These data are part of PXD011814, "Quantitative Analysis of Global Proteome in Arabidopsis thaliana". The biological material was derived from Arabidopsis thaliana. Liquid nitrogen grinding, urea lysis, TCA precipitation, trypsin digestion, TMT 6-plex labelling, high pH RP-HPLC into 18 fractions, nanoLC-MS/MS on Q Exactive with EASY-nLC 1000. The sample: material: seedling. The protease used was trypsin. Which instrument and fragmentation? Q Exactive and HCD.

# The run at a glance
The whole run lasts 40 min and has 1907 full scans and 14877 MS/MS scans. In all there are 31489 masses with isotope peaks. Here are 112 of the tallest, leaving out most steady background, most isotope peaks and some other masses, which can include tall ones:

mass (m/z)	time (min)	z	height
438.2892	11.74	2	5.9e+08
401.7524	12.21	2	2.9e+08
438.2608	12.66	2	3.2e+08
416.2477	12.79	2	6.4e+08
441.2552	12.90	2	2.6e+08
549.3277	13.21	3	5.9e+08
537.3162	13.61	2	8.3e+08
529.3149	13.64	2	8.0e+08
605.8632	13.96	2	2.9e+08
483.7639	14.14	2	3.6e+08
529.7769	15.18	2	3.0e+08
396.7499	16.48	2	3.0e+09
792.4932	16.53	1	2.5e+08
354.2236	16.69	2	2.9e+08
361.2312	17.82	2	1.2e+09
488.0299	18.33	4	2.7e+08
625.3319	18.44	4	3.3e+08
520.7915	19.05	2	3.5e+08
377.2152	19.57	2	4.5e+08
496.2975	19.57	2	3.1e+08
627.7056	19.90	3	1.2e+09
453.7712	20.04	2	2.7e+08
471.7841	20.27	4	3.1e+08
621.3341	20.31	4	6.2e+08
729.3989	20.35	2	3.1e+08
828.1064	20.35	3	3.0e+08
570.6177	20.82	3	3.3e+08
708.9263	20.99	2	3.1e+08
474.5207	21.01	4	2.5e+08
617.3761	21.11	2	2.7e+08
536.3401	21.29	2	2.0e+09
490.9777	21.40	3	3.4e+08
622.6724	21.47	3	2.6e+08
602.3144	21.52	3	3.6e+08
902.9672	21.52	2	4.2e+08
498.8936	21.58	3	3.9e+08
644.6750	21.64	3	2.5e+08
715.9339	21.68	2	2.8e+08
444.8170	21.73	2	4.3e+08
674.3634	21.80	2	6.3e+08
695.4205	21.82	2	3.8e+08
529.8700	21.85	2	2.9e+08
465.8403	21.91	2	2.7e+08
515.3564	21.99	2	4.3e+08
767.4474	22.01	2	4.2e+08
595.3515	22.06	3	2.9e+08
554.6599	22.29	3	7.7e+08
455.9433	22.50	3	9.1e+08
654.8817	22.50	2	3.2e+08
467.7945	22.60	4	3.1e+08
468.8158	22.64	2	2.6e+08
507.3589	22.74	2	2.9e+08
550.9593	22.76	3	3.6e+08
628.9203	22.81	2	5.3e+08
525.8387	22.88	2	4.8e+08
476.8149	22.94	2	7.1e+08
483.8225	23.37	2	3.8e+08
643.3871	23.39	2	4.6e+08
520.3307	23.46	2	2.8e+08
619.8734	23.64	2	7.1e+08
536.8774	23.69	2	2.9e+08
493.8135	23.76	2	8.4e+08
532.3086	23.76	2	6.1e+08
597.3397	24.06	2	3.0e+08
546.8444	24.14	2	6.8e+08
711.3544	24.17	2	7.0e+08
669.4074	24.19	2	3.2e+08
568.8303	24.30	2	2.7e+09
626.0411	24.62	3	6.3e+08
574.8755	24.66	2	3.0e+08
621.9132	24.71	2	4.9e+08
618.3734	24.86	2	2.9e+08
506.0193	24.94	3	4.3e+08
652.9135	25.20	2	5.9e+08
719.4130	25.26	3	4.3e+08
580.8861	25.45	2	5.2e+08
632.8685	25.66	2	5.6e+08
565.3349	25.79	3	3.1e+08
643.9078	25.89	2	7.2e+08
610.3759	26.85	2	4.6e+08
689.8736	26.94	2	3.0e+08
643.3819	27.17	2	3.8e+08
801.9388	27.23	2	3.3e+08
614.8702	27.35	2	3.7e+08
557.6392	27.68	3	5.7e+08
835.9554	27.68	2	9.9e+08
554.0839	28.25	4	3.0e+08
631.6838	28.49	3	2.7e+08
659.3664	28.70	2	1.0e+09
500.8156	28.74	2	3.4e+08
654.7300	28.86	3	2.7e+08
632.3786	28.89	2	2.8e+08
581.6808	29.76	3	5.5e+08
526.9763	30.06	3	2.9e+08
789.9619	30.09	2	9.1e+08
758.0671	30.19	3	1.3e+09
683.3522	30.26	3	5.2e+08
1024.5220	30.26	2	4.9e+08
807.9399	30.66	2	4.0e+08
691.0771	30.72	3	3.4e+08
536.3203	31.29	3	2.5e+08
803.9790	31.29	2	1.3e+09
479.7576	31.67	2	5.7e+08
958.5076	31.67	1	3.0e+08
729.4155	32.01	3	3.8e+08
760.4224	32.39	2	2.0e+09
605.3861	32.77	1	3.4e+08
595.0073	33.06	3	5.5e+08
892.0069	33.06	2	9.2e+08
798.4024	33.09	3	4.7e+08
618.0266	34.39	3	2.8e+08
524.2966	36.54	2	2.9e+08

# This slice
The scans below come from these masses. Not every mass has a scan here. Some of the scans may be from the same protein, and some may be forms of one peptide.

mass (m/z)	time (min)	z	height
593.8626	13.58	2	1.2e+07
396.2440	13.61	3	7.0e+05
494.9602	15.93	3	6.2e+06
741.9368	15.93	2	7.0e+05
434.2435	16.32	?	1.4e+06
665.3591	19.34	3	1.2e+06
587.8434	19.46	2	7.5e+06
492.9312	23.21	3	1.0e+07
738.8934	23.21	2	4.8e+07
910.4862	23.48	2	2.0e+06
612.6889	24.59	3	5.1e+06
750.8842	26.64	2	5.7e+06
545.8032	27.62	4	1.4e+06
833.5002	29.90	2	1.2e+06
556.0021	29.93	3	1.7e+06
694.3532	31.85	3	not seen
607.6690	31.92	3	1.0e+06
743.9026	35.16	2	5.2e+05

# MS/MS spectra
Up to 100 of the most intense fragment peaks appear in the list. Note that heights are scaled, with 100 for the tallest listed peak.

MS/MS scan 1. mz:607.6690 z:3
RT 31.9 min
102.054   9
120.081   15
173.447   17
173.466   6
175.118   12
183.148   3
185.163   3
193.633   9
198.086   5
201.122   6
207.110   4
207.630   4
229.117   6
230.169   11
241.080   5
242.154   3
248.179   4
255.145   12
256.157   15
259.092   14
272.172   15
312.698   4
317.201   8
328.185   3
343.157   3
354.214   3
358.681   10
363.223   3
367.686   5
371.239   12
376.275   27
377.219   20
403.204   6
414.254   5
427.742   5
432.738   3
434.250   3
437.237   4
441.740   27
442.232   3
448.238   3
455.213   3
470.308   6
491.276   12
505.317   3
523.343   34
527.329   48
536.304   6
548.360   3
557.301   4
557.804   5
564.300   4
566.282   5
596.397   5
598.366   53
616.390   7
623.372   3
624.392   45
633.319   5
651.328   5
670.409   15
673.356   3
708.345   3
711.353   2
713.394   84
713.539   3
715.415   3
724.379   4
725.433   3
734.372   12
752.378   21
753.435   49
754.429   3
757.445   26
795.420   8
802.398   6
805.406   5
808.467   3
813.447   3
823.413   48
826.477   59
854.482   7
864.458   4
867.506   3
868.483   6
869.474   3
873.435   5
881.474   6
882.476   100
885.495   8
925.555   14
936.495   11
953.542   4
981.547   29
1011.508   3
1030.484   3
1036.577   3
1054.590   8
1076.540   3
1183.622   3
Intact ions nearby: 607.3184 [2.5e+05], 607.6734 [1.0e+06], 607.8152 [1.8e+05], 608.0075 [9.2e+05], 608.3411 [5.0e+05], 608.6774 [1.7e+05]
Interpretation: [TMT6plex]-GYGGSTAIQSFFK[TMT6plex], probability 99%
Source protein: B3 domain-containing protein REM19 (REM19, Q9XIB5)
Marked peaks: y1 at 376.275, y2 at 523.343, y3 at 670.409, y4 at 757.445, y5 at 885.495, b4 at 564.300, b5 at 651.328, b6 at 752.378, b7 at 823.413, b8 at 936.495, y5-NH3 at 868.483, y5-H2O 2+ at 434.250, y6-NH3 at 981.547, y6-NH3 2+ at 491.276, b5-H2O at 633.319, b6-H2O at 734.372, b7-H2O at 805.406, a4 at 536.304, a6 at 724.379, a7 at 795.420, immonium F at 120.081, intact tag at 230.169

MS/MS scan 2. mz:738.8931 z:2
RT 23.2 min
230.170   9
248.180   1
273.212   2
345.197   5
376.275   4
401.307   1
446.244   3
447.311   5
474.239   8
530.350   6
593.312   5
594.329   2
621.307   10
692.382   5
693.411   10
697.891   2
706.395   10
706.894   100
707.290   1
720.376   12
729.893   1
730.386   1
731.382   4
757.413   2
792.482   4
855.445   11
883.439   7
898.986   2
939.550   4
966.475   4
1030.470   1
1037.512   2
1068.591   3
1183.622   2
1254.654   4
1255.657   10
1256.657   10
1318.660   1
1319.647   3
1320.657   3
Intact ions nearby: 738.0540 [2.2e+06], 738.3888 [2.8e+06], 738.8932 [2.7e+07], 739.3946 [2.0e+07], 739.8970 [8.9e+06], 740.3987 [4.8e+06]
Interpretation: [TMT6plex]-DEFVYM[Oxidation]AK[TMT6plex], probability 99%
Source protein: 14-3-3-like protein GF14 chi (GRF1, P42643)
Marked peaks: y1 at 376.275, y2 at 447.311, y4 at 757.413, b1 at 345.197, b2 at 474.239, b3 at 621.307, b4 at 720.376, b5 at 883.439, b6 at 1030.470, y3-CH4SO at 530.350, y4-CH4SO at 693.411, y5-CH4SO at 792.482, y6-CH4SO at 939.550, y7-CH4SO at 1068.591, b6-CH4SO at 966.475, b7-CH4SO at 1037.512, a2 at 446.244, a3 at 593.312, a4 at 692.382, a5 at 855.445, precursor-CH4SO 2+ at 706.894, precursor-H2O 2+ at 729.893, precursor-NH3 2+ at 730.386, intact tag at 230.170

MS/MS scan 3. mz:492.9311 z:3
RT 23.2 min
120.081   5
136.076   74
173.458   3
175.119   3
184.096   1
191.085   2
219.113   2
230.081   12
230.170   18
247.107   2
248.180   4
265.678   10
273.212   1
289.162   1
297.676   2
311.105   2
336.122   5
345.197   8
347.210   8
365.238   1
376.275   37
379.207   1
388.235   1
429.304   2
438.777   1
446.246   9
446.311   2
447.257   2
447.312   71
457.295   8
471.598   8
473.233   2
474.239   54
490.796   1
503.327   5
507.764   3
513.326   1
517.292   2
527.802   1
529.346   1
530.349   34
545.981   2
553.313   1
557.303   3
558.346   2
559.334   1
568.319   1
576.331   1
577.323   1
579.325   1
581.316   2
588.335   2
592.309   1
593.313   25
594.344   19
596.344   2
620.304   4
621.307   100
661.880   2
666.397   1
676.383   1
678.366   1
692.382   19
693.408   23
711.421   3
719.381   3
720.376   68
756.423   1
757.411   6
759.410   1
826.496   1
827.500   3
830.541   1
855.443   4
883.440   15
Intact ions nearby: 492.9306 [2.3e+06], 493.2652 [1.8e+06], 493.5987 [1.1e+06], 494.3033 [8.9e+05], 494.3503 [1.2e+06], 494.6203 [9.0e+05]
Same neutral mass as scan 2, in a different charge state and at about the same time. Recurring here: scan 2's b1, b2, b3, b4, b5, y1, y2 and y4.
Interpretation: [TMT6plex]-DEFVYM[Oxidation]AK[TMT6plex], probability 99%
Source protein: 14-3-3-like protein GF14 chi (GRF1, P42643)
Marked peaks: y1 at 376.275, y2 at 447.312, y3 at 594.344, y3 2+ at 297.676, y4 at 757.411, y4 2+ at 379.207, b1 at 345.197, b2 at 474.239, b3 at 621.307, b4 at 720.376, b5 at 883.440, y2-H2O at 429.304, y3-CH4SO at 530.349, y3-NH3 at 577.323, y3-CH4SO 2+ at 265.678, y3-NH3 2+ at 289.162, y4-CH4SO at 693.408, y4-CH4SO 2+ at 347.210, a2 at 446.246, a3 at 593.313, a4 at 692.382, a5 at 855.443, precursor-CH4SO 3+ at 471.598, internal-YM[Oxidation] at 311.105, immonium F at 120.081, immonium Y at 136.076, intact tag at 230.170

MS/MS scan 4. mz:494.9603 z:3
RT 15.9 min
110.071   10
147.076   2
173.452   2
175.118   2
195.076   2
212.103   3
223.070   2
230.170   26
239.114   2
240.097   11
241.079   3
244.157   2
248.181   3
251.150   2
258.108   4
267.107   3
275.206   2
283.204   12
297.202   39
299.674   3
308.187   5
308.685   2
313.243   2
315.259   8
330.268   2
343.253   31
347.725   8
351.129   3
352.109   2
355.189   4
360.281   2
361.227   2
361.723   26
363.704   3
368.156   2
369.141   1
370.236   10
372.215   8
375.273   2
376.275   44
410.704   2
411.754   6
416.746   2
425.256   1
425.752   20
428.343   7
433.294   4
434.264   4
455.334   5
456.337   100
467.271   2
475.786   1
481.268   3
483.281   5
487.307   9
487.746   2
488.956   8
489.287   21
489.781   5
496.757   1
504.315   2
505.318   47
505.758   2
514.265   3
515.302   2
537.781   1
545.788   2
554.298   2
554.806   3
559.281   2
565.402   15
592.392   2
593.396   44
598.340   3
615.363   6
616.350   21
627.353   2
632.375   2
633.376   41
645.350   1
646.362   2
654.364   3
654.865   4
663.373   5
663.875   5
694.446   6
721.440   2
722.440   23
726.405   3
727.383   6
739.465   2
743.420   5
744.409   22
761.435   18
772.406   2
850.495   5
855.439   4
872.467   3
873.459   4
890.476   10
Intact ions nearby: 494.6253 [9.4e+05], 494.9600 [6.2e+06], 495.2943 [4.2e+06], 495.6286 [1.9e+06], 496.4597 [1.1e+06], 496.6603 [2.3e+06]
Interpretation: [TMT6plex]-LLHEQQEK[TMT6plex], probability 99%
Source protein: RuvB-like protein 1 (RIN1, Q9FMR9)
Marked peaks: y1 at 376.275, y2 at 505.318, y3 at 633.376, y4 at 761.435, y5 at 890.476, b1 at 343.253, b2 at 456.337, b3 at 593.396, b3 2+ at 297.202, b4 at 722.440, b4 2+ at 361.723, b5 at 850.495, b5 2+ at 425.752, b6 2+ at 489.781, b7 2+ at 554.298, y2-H2O at 487.307, y2-H2O 2+ at 244.157, y3-H2O at 615.363, y3-NH3 at 616.350, y3-H2O 2+ at 308.187, y4-H2O at 743.420, y4-NH3 at 744.409, y4-H2O 2+ at 372.215, y5-H2O at 872.467, y6-NH3 2+ at 505.758, b5-H2O 2+ at 416.746, b6-NH3 2+ at 481.268, b7-NH3 2+ at 545.788, a1 at 315.259, a2 at 428.343, a3 at 565.402, a4 at 694.446, precursor-H2O 3+ at 488.956, precursor-NH3 3+ at 489.287, internal-HE-CO at 239.114, internal-EQ-H2O at 240.097, internal-LH at 251.150, internal-EQ at 258.108, internal-HE at 267.107, immonium H at 110.071, intact tag at 230.170

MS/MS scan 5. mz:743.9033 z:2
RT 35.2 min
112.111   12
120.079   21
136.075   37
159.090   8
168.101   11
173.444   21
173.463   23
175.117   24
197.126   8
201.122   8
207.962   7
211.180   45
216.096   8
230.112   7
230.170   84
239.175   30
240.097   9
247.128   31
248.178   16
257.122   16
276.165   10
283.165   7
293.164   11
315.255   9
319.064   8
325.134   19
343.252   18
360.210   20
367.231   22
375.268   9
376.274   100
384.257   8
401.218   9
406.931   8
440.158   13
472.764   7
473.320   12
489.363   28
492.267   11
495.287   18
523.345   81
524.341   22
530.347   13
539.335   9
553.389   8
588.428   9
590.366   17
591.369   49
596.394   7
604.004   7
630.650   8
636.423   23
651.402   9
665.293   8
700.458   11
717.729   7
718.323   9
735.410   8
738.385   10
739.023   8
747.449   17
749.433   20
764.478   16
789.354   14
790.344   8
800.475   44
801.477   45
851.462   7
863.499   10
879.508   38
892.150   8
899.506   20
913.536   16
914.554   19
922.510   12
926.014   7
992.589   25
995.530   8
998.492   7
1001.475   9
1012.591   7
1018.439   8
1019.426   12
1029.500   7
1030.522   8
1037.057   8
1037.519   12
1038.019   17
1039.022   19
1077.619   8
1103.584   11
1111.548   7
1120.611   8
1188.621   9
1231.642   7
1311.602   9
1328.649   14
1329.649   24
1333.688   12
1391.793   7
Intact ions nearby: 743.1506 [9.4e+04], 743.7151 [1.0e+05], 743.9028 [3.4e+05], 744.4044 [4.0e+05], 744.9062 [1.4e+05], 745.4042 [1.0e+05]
Interpretation: unassigned

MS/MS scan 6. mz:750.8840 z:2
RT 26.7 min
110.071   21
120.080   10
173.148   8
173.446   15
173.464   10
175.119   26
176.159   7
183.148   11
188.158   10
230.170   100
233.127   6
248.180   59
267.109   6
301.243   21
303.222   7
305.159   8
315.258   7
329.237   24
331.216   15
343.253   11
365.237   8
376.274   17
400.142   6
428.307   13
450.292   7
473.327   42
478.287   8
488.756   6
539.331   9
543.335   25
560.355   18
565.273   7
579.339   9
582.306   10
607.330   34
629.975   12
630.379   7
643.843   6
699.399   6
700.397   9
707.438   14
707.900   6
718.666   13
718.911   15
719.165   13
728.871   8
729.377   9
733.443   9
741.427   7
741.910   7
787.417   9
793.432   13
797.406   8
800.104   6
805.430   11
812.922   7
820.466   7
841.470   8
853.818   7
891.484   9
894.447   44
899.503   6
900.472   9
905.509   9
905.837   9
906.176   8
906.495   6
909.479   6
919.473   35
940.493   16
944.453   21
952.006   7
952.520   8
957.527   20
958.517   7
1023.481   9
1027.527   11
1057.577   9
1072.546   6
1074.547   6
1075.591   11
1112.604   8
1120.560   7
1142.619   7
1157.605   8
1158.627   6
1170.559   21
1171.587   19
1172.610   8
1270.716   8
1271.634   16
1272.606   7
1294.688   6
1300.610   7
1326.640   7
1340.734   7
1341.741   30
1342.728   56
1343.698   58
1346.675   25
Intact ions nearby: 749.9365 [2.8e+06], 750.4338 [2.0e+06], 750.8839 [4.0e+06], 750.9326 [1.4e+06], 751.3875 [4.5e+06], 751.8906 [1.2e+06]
Interpretation: [TMT6plex]-TFEPTNPYFR, probability 99%
Source protein: B3 domain-containing protein REM19 (REM19, Q9XIB5)
Marked peaks: y1 at 175.119, y4 at 582.306, y7 at 894.447, y8 at 1023.481, y9 at 1170.559, b1 at 331.216, b2 at 478.287, b3 at 607.330, b5 at 805.430, b6 at 919.473, y2-NH3 at 305.159, y4-NH3 at 565.273, b5-H2O at 787.417, a1 at 303.222, a2 at 450.292, a3 at 579.339, a6 at 891.484, immonium F at 120.080, intact tag at 230.170

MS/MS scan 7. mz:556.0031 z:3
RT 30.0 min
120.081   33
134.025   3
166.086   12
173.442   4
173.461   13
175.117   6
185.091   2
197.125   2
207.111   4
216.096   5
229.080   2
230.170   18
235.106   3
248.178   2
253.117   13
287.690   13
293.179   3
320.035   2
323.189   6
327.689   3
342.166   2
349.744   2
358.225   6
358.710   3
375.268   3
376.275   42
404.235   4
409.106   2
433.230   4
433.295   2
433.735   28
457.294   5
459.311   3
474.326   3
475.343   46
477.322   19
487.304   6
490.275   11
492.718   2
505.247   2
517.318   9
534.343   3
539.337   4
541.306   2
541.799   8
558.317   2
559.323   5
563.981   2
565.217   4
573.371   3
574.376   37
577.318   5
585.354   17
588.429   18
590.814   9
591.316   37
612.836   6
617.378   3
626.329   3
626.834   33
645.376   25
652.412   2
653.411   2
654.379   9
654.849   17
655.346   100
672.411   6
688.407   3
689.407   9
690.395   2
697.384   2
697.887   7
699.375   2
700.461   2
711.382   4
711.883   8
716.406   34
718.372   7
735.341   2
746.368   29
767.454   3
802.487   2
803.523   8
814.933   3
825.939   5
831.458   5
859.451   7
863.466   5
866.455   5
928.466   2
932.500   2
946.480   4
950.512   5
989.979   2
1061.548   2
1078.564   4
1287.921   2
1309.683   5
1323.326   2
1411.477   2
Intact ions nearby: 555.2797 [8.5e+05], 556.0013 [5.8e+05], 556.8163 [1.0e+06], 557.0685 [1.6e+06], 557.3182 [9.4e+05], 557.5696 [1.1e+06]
Interpretation: [TMT6plex]-SSLQAFSQIVK[TMT6plex], probability 99%
Source protein: ADP,ATP carrier protein 3, mitochondrial (AAC3, O49447)
Marked peaks: y1 at 376.275, y2 at 475.343, y3 at 588.429, y5 at 803.523, b2 at 404.235, b3 at 517.318, b4 at 645.376, b5 at 716.406, b7 at 950.512, b8 at 1078.564, b5-NH3 at 699.375, b7-H2O at 932.500, b8-NH3 at 1061.548, a4 at 617.378, immonium F at 120.081, intact tag at 230.170

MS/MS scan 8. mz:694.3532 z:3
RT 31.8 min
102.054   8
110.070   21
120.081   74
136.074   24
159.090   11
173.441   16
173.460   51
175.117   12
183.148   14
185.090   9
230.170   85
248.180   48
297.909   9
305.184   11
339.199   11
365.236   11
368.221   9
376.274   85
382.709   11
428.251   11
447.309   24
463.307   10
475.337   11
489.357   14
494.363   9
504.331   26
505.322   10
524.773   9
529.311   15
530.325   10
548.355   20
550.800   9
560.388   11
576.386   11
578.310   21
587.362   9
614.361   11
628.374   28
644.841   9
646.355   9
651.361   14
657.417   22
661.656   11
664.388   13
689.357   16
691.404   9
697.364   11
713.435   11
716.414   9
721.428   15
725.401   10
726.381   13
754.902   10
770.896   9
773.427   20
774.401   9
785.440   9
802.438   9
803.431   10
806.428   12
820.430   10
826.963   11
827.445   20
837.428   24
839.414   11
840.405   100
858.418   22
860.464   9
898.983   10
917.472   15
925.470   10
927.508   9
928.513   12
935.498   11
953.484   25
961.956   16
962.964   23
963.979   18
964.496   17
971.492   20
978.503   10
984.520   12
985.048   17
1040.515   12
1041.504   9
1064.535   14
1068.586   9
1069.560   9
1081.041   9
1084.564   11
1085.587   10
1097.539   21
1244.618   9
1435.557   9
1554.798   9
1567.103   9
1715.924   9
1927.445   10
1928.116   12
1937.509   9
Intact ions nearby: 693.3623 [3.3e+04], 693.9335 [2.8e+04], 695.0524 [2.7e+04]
Interpretation: [TMT6plex]-FSGGFDISGFGEM[Oxidation]QK[TMT6plex], probability 99%
Source protein: Peroxisomal fatty acid beta-oxidation multifunctional protein MFP2 (MFP2, Q9ZPI5)
Marked peaks: y1 at 376.274, y2 at 504.331, y3 at 651.361, y5 at 837.428, y7 at 1041.504, b4 at 578.310, b6 at 840.405, b7 at 953.484, b8 at 1040.515, b9 at 1097.539, b10 at 1244.618, y4-CH4SO at 716.414, y5-CH4SO at 773.427, immonium E at 102.054, immonium F at 120.081, intact tag at 230.170

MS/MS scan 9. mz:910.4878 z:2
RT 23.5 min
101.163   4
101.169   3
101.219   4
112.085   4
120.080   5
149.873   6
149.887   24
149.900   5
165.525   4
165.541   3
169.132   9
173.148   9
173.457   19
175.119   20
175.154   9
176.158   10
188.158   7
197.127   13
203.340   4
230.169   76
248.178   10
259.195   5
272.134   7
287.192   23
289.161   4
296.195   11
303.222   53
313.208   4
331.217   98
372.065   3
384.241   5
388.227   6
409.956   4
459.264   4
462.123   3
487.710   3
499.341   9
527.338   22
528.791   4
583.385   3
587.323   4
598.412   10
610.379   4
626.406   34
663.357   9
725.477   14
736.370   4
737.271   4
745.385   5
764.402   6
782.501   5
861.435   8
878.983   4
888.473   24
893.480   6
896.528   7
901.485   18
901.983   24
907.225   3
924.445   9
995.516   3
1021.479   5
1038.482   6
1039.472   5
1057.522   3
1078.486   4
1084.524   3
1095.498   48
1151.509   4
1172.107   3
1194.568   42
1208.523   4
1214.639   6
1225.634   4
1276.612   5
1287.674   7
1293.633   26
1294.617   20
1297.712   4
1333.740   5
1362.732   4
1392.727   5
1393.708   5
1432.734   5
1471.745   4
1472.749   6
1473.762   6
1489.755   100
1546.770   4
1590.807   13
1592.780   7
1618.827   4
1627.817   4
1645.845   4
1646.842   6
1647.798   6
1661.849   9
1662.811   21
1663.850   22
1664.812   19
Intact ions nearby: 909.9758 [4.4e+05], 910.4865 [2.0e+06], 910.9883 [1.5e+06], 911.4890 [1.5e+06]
Interpretation: [TMT6plex]-TPVVVGNC[Carbamidomethyl]TGFAVNR, probability 99%
Source protein: Peroxisomal fatty acid beta-oxidation multifunctional protein MFP2 (MFP2, Q9ZPI5)
Marked peaks: y1 at 175.119, y2 at 289.161, y3 at 388.227, y4 at 459.264, y6 at 663.357, y7 at 764.402, y8 at 924.445, y9 at 1038.482, y10 at 1095.498, y11 at 1194.568, y12 at 1293.633, y14 at 1489.755, y14 2+ at 745.385, b1 at 331.217, b3 at 527.338, b4 at 626.406, b5 at 725.477, b6 at 782.501, b7 at 896.528, b10 at 1214.639, b12 at 1432.734, b14 at 1645.845, y2-NH3 at 272.134, y10-NH3 at 1078.486, y12-NH3 at 1276.612, y14-H2O at 1471.745, y14-NH3 at 1472.749, y14-H2O 2+ at 736.370, a1 at 303.222, a3 at 499.341, a4 at 598.412, precursor-H2O 2+ at 901.485, precursor-NH3 2+ at 901.983, internal-PV-CO at 169.132, internal-PV at 197.127, internal-PVV at 296.195, immonium R-NH3 at 112.085, immonium F at 120.080, intact tag at 230.169, y14-NH3 isotope at 1473.762, b14 isotope at 1646.842

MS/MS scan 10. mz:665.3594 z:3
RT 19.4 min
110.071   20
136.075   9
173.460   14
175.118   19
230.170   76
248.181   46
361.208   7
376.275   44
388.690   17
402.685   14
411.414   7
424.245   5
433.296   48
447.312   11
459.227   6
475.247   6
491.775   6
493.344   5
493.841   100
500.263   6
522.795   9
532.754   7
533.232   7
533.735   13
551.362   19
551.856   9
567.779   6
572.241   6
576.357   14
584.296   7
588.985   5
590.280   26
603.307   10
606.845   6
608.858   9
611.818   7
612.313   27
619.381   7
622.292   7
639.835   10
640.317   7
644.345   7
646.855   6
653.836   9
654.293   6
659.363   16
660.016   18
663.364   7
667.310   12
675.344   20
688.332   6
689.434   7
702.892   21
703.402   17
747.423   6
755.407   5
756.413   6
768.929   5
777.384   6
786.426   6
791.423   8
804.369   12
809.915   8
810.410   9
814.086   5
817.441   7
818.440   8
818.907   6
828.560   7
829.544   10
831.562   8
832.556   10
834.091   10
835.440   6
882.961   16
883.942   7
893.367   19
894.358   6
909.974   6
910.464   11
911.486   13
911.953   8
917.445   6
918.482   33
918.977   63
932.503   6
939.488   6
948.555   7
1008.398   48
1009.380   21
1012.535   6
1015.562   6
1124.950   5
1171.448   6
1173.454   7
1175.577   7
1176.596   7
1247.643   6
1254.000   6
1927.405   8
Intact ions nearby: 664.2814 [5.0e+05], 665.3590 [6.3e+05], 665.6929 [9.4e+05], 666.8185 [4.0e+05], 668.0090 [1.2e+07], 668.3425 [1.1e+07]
Interpretation: [TMT6plex]-MNDGMDDGPVK[TMT6plex]K[TMT6plex], probability 99%
Source protein: ABC transporter F family member 3 (ABCF3, Q8H0V6)
Marked peaks: y1 at 376.275, y5 2+ at 493.841, y6 2+ at 551.362, y7 2+ at 608.858, y9 2+ at 702.892, y11 2+ at 817.441, b1 at 361.208, b2 at 475.247, b3 at 590.280, b6 at 893.367, b7 at 1008.398, b11 2+ at 809.915, precursor-H2O 3+ at 659.363, intact tag at 230.170, b11 2+ isotope at 810.410

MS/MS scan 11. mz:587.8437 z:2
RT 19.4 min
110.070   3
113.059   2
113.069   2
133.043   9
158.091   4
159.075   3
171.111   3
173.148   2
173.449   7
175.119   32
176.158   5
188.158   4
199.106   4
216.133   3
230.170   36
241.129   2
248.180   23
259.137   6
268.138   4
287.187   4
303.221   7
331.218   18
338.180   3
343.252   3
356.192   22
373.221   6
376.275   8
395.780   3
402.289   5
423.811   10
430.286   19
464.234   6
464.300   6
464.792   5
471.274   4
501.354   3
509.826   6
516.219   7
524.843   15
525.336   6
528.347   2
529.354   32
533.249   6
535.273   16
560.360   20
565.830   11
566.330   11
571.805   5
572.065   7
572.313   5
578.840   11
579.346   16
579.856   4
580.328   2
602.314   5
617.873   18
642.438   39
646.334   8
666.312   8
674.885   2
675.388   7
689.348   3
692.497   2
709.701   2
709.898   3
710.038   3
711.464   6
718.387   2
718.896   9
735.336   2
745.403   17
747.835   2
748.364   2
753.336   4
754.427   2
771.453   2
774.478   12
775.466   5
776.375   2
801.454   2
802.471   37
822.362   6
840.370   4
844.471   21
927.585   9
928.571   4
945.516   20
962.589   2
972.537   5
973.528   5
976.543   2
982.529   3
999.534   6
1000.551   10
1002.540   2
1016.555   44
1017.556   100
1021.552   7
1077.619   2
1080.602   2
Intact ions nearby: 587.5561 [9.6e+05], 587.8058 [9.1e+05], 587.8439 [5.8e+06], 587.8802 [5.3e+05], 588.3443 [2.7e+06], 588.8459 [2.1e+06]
Interpretation: [TMT6plex]-TVVLC[Carbamidomethyl]PTR, probability 99%
Source protein: DEAD-box ATP-dependent RNA helicase 39 (RH39, Q56X76)
Marked peaks: y1 at 175.119, y3 at 373.221, y4 at 533.249, y5 at 646.334, y6 at 745.403, y7 at 844.471, b1 at 331.218, b2 at 430.286, b3 at 529.354, b4 at 642.438, b5 at 802.471, y1-NH3 at 158.091, y2-NH3 at 259.137, y3-NH3 at 356.192, y4-NH3 at 516.219, a1 at 303.221, a2 at 402.289, a3 at 501.354, a5 at 774.478, precursor-H2O 2+ at 578.840, immonium C(cam) at 133.043, intact tag at 230.170, precursor-H2O 2+ isotope at 579.346

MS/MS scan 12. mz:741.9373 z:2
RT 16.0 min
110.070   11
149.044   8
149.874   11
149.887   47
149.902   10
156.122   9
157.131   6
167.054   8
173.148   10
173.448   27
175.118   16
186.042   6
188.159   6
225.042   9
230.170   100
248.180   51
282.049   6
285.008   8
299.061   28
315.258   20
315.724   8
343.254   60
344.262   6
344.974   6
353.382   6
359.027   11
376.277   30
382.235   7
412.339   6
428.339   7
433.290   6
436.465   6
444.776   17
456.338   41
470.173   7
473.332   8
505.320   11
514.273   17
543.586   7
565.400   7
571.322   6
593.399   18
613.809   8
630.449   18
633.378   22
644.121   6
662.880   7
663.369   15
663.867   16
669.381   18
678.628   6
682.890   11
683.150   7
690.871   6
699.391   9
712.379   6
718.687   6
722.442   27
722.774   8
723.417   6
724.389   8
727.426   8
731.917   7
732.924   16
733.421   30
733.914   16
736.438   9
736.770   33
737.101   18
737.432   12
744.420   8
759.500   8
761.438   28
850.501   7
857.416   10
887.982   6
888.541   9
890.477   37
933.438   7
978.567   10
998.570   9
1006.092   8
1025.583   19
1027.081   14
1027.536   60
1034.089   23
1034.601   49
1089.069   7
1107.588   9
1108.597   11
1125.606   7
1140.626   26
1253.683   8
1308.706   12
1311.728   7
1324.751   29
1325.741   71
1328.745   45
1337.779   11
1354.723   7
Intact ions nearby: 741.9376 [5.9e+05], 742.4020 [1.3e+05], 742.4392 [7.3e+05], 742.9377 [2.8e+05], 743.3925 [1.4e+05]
Same neutral mass as scan 4, at another charge and at about the same time. Shared peaks include that scan's b3, b4, b5, y1, y2, y3, y4 and y5.
Interpretation: [TMT6plex]-LLHEQQEK[TMT6plex], probability 99%
Source protein: RuvB-like protein 1 (RIN1, Q9FMR9)
Marked peaks: y1 at 376.277, y2 at 505.320, y3 at 633.378, y4 at 761.438, y5 at 890.477, y6 at 1027.536, y6 2+ at 514.273, y7 at 1140.626, b1 at 343.254, b2 at 456.338, b3 at 593.399, b4 at 722.442, b5 at 850.501, b6 at 978.567, a1 at 315.258, a3 at 565.400, precursor-NH3 2+ at 733.421, immonium H at 110.070, intact tag at 230.170

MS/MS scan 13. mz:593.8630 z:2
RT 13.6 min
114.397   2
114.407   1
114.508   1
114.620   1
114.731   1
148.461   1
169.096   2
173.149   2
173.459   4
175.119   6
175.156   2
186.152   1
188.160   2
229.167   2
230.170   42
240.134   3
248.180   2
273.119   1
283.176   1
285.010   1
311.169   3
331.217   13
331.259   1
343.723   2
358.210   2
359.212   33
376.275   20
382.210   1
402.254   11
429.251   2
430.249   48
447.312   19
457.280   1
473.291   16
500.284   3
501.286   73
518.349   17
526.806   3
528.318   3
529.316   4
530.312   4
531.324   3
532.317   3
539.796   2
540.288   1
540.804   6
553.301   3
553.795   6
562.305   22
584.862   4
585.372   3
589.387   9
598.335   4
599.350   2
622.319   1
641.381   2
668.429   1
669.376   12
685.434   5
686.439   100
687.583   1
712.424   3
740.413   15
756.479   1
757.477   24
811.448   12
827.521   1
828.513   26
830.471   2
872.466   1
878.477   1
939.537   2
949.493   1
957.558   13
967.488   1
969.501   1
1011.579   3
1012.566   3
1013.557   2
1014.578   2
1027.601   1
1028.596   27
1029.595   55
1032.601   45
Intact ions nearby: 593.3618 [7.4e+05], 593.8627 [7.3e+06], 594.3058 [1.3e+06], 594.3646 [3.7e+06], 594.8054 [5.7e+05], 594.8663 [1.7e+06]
Interpretation: [TMT6plex]-EAAPAAAK[TMT6plex], probability 99%
Source protein: 14-3-3-like protein GF14 chi (GRF1, P42643)
Marked peaks: y1 at 376.275, y2 at 447.312, y3 at 518.349, y4 at 589.387, y5 at 686.439, y5 2+ at 343.723, y6 at 757.477, y7 at 828.513, b1 at 359.212, b2 at 430.249, b3 at 501.286, b4 at 598.335, b5 at 669.376, b6 at 740.413, b7 at 811.448, a1 at 331.217, a2 at 402.254, a3 at 473.291, a5 at 641.381, precursor-H2O 2+ at 584.862, internal-AP at 169.096, internal-AAP at 240.134, internal-AAPA at 311.169, intact tag at 230.170

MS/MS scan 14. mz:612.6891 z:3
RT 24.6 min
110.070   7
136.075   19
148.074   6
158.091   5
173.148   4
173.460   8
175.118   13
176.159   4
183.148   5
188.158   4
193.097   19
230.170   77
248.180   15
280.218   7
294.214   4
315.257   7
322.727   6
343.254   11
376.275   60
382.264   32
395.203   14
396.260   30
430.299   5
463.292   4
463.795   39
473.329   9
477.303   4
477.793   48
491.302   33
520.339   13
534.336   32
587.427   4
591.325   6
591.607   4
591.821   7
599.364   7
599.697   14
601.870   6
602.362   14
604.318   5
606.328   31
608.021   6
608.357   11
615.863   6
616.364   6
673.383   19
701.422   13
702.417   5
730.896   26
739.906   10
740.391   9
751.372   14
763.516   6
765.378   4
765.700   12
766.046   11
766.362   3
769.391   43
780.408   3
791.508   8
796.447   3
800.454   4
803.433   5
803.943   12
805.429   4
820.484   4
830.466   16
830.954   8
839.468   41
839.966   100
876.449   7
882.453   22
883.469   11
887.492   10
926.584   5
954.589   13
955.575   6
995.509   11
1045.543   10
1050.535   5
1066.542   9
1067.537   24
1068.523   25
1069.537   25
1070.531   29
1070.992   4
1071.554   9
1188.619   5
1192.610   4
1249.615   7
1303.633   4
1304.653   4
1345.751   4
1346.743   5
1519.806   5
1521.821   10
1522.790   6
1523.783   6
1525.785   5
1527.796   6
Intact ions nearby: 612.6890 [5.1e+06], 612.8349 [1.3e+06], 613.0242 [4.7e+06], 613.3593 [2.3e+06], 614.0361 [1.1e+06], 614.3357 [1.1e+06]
Interpretation: [TMT6plex]-K[TMT6plex]GFYLYDDK[TMT6plex], probability 99%
Source protein: Peroxisomal fatty acid beta-oxidation multifunctional protein MFP2 (MFP2, Q9ZPI5)
Marked peaks: y1 at 376.275, y2 at 491.302, y3 at 606.328, y4 at 769.391, y6 at 1045.543, y7 at 1192.610, y8 at 1249.615, b1 at 587.427, b1 2+ at 294.214, b2 2+ at 322.727, b3 at 791.508, b3 2+ at 396.260, b4 at 954.589, b4 2+ at 477.793, b5 2+ at 534.336, b6 2+ at 615.863, b7 at 1345.751, b7 2+ at 673.383, b8 2+ at 730.896, y4-H2O at 751.372, a3 at 763.516, a4 at 926.584, immonium Y at 136.075, intact tag at 230.170, b6 2+ isotope at 616.364, b7 isotope at 1346.743

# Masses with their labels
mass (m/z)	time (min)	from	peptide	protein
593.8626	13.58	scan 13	[TMT6plex]-EAAPAAAK[TMT6plex]	GRF1
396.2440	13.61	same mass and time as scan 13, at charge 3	[TMT6plex]-EAAPAAAK[TMT6plex]	GRF1
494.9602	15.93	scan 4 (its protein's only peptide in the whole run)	[TMT6plex]-LLHEQQEK[TMT6plex]	RIN1 (rests on one peptide)
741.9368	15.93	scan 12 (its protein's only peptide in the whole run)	[TMT6plex]-LLHEQQEK[TMT6plex]	RIN1 (rests on one peptide)
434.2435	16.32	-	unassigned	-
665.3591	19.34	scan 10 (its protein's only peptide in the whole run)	[TMT6plex]-MNDGMDDGPVK[TMT6plex]K[TMT6plex]	ABCF3 (rests on one peptide)
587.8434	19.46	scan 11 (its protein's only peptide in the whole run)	[TMT6plex]-TVVLC[Carbamidomethyl]PTR	RH39 (rests on one peptide)
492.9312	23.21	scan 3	[TMT6plex]-DEFVYM[Oxidation]AK[TMT6plex]	GRF1
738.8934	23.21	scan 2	[TMT6plex]-DEFVYM[Oxidation]AK[TMT6plex]	GRF1
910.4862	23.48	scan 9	[TMT6plex]-TPVVVGNC[Carbamidomethyl]TGFAVNR	MFP2
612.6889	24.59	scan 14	[TMT6plex]-K[TMT6plex]GFYLYDDK[TMT6plex]	MFP2
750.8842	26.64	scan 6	[TMT6plex]-TFEPTNPYFR	REM19
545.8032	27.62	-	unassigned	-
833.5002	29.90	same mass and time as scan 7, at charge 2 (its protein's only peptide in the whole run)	[TMT6plex]-SSLQAFSQIVK[TMT6plex]	AAC3 (rests on one peptide)
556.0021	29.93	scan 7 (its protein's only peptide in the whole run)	[TMT6plex]-SSLQAFSQIVK[TMT6plex]	AAC3 (rests on one peptide)
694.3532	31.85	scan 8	[TMT6plex]-FSGGFDISGFGEM[Oxidation]QK[TMT6plex]	MFP2
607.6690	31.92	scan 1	[TMT6plex]-GYGGSTAIQSFFK[TMT6plex]	REM19
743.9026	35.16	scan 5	unassigned	-

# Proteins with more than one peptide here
- Scans 1 and 6: 2 peptides of B3 domain-containing protein REM19 (REM19, Q9XIB5). These scans cover residues 42-54 and 121-130 of its 226 residues.
- Scans 2, 3 and 13: 2 peptides of 14-3-3-like protein GF14 chi (GRF1, P42643). These scans cover residues 11-18 and 253-260 of its 267 residues.
- Scans 8, 9 and 14: 3 peptides of Peroxisomal fatty acid beta-oxidation multifunctional protein MFP2 (MFP2, Q9ZPI5). These scans cover residues 64-78, 486-500 and 583-591 of its 725 residues.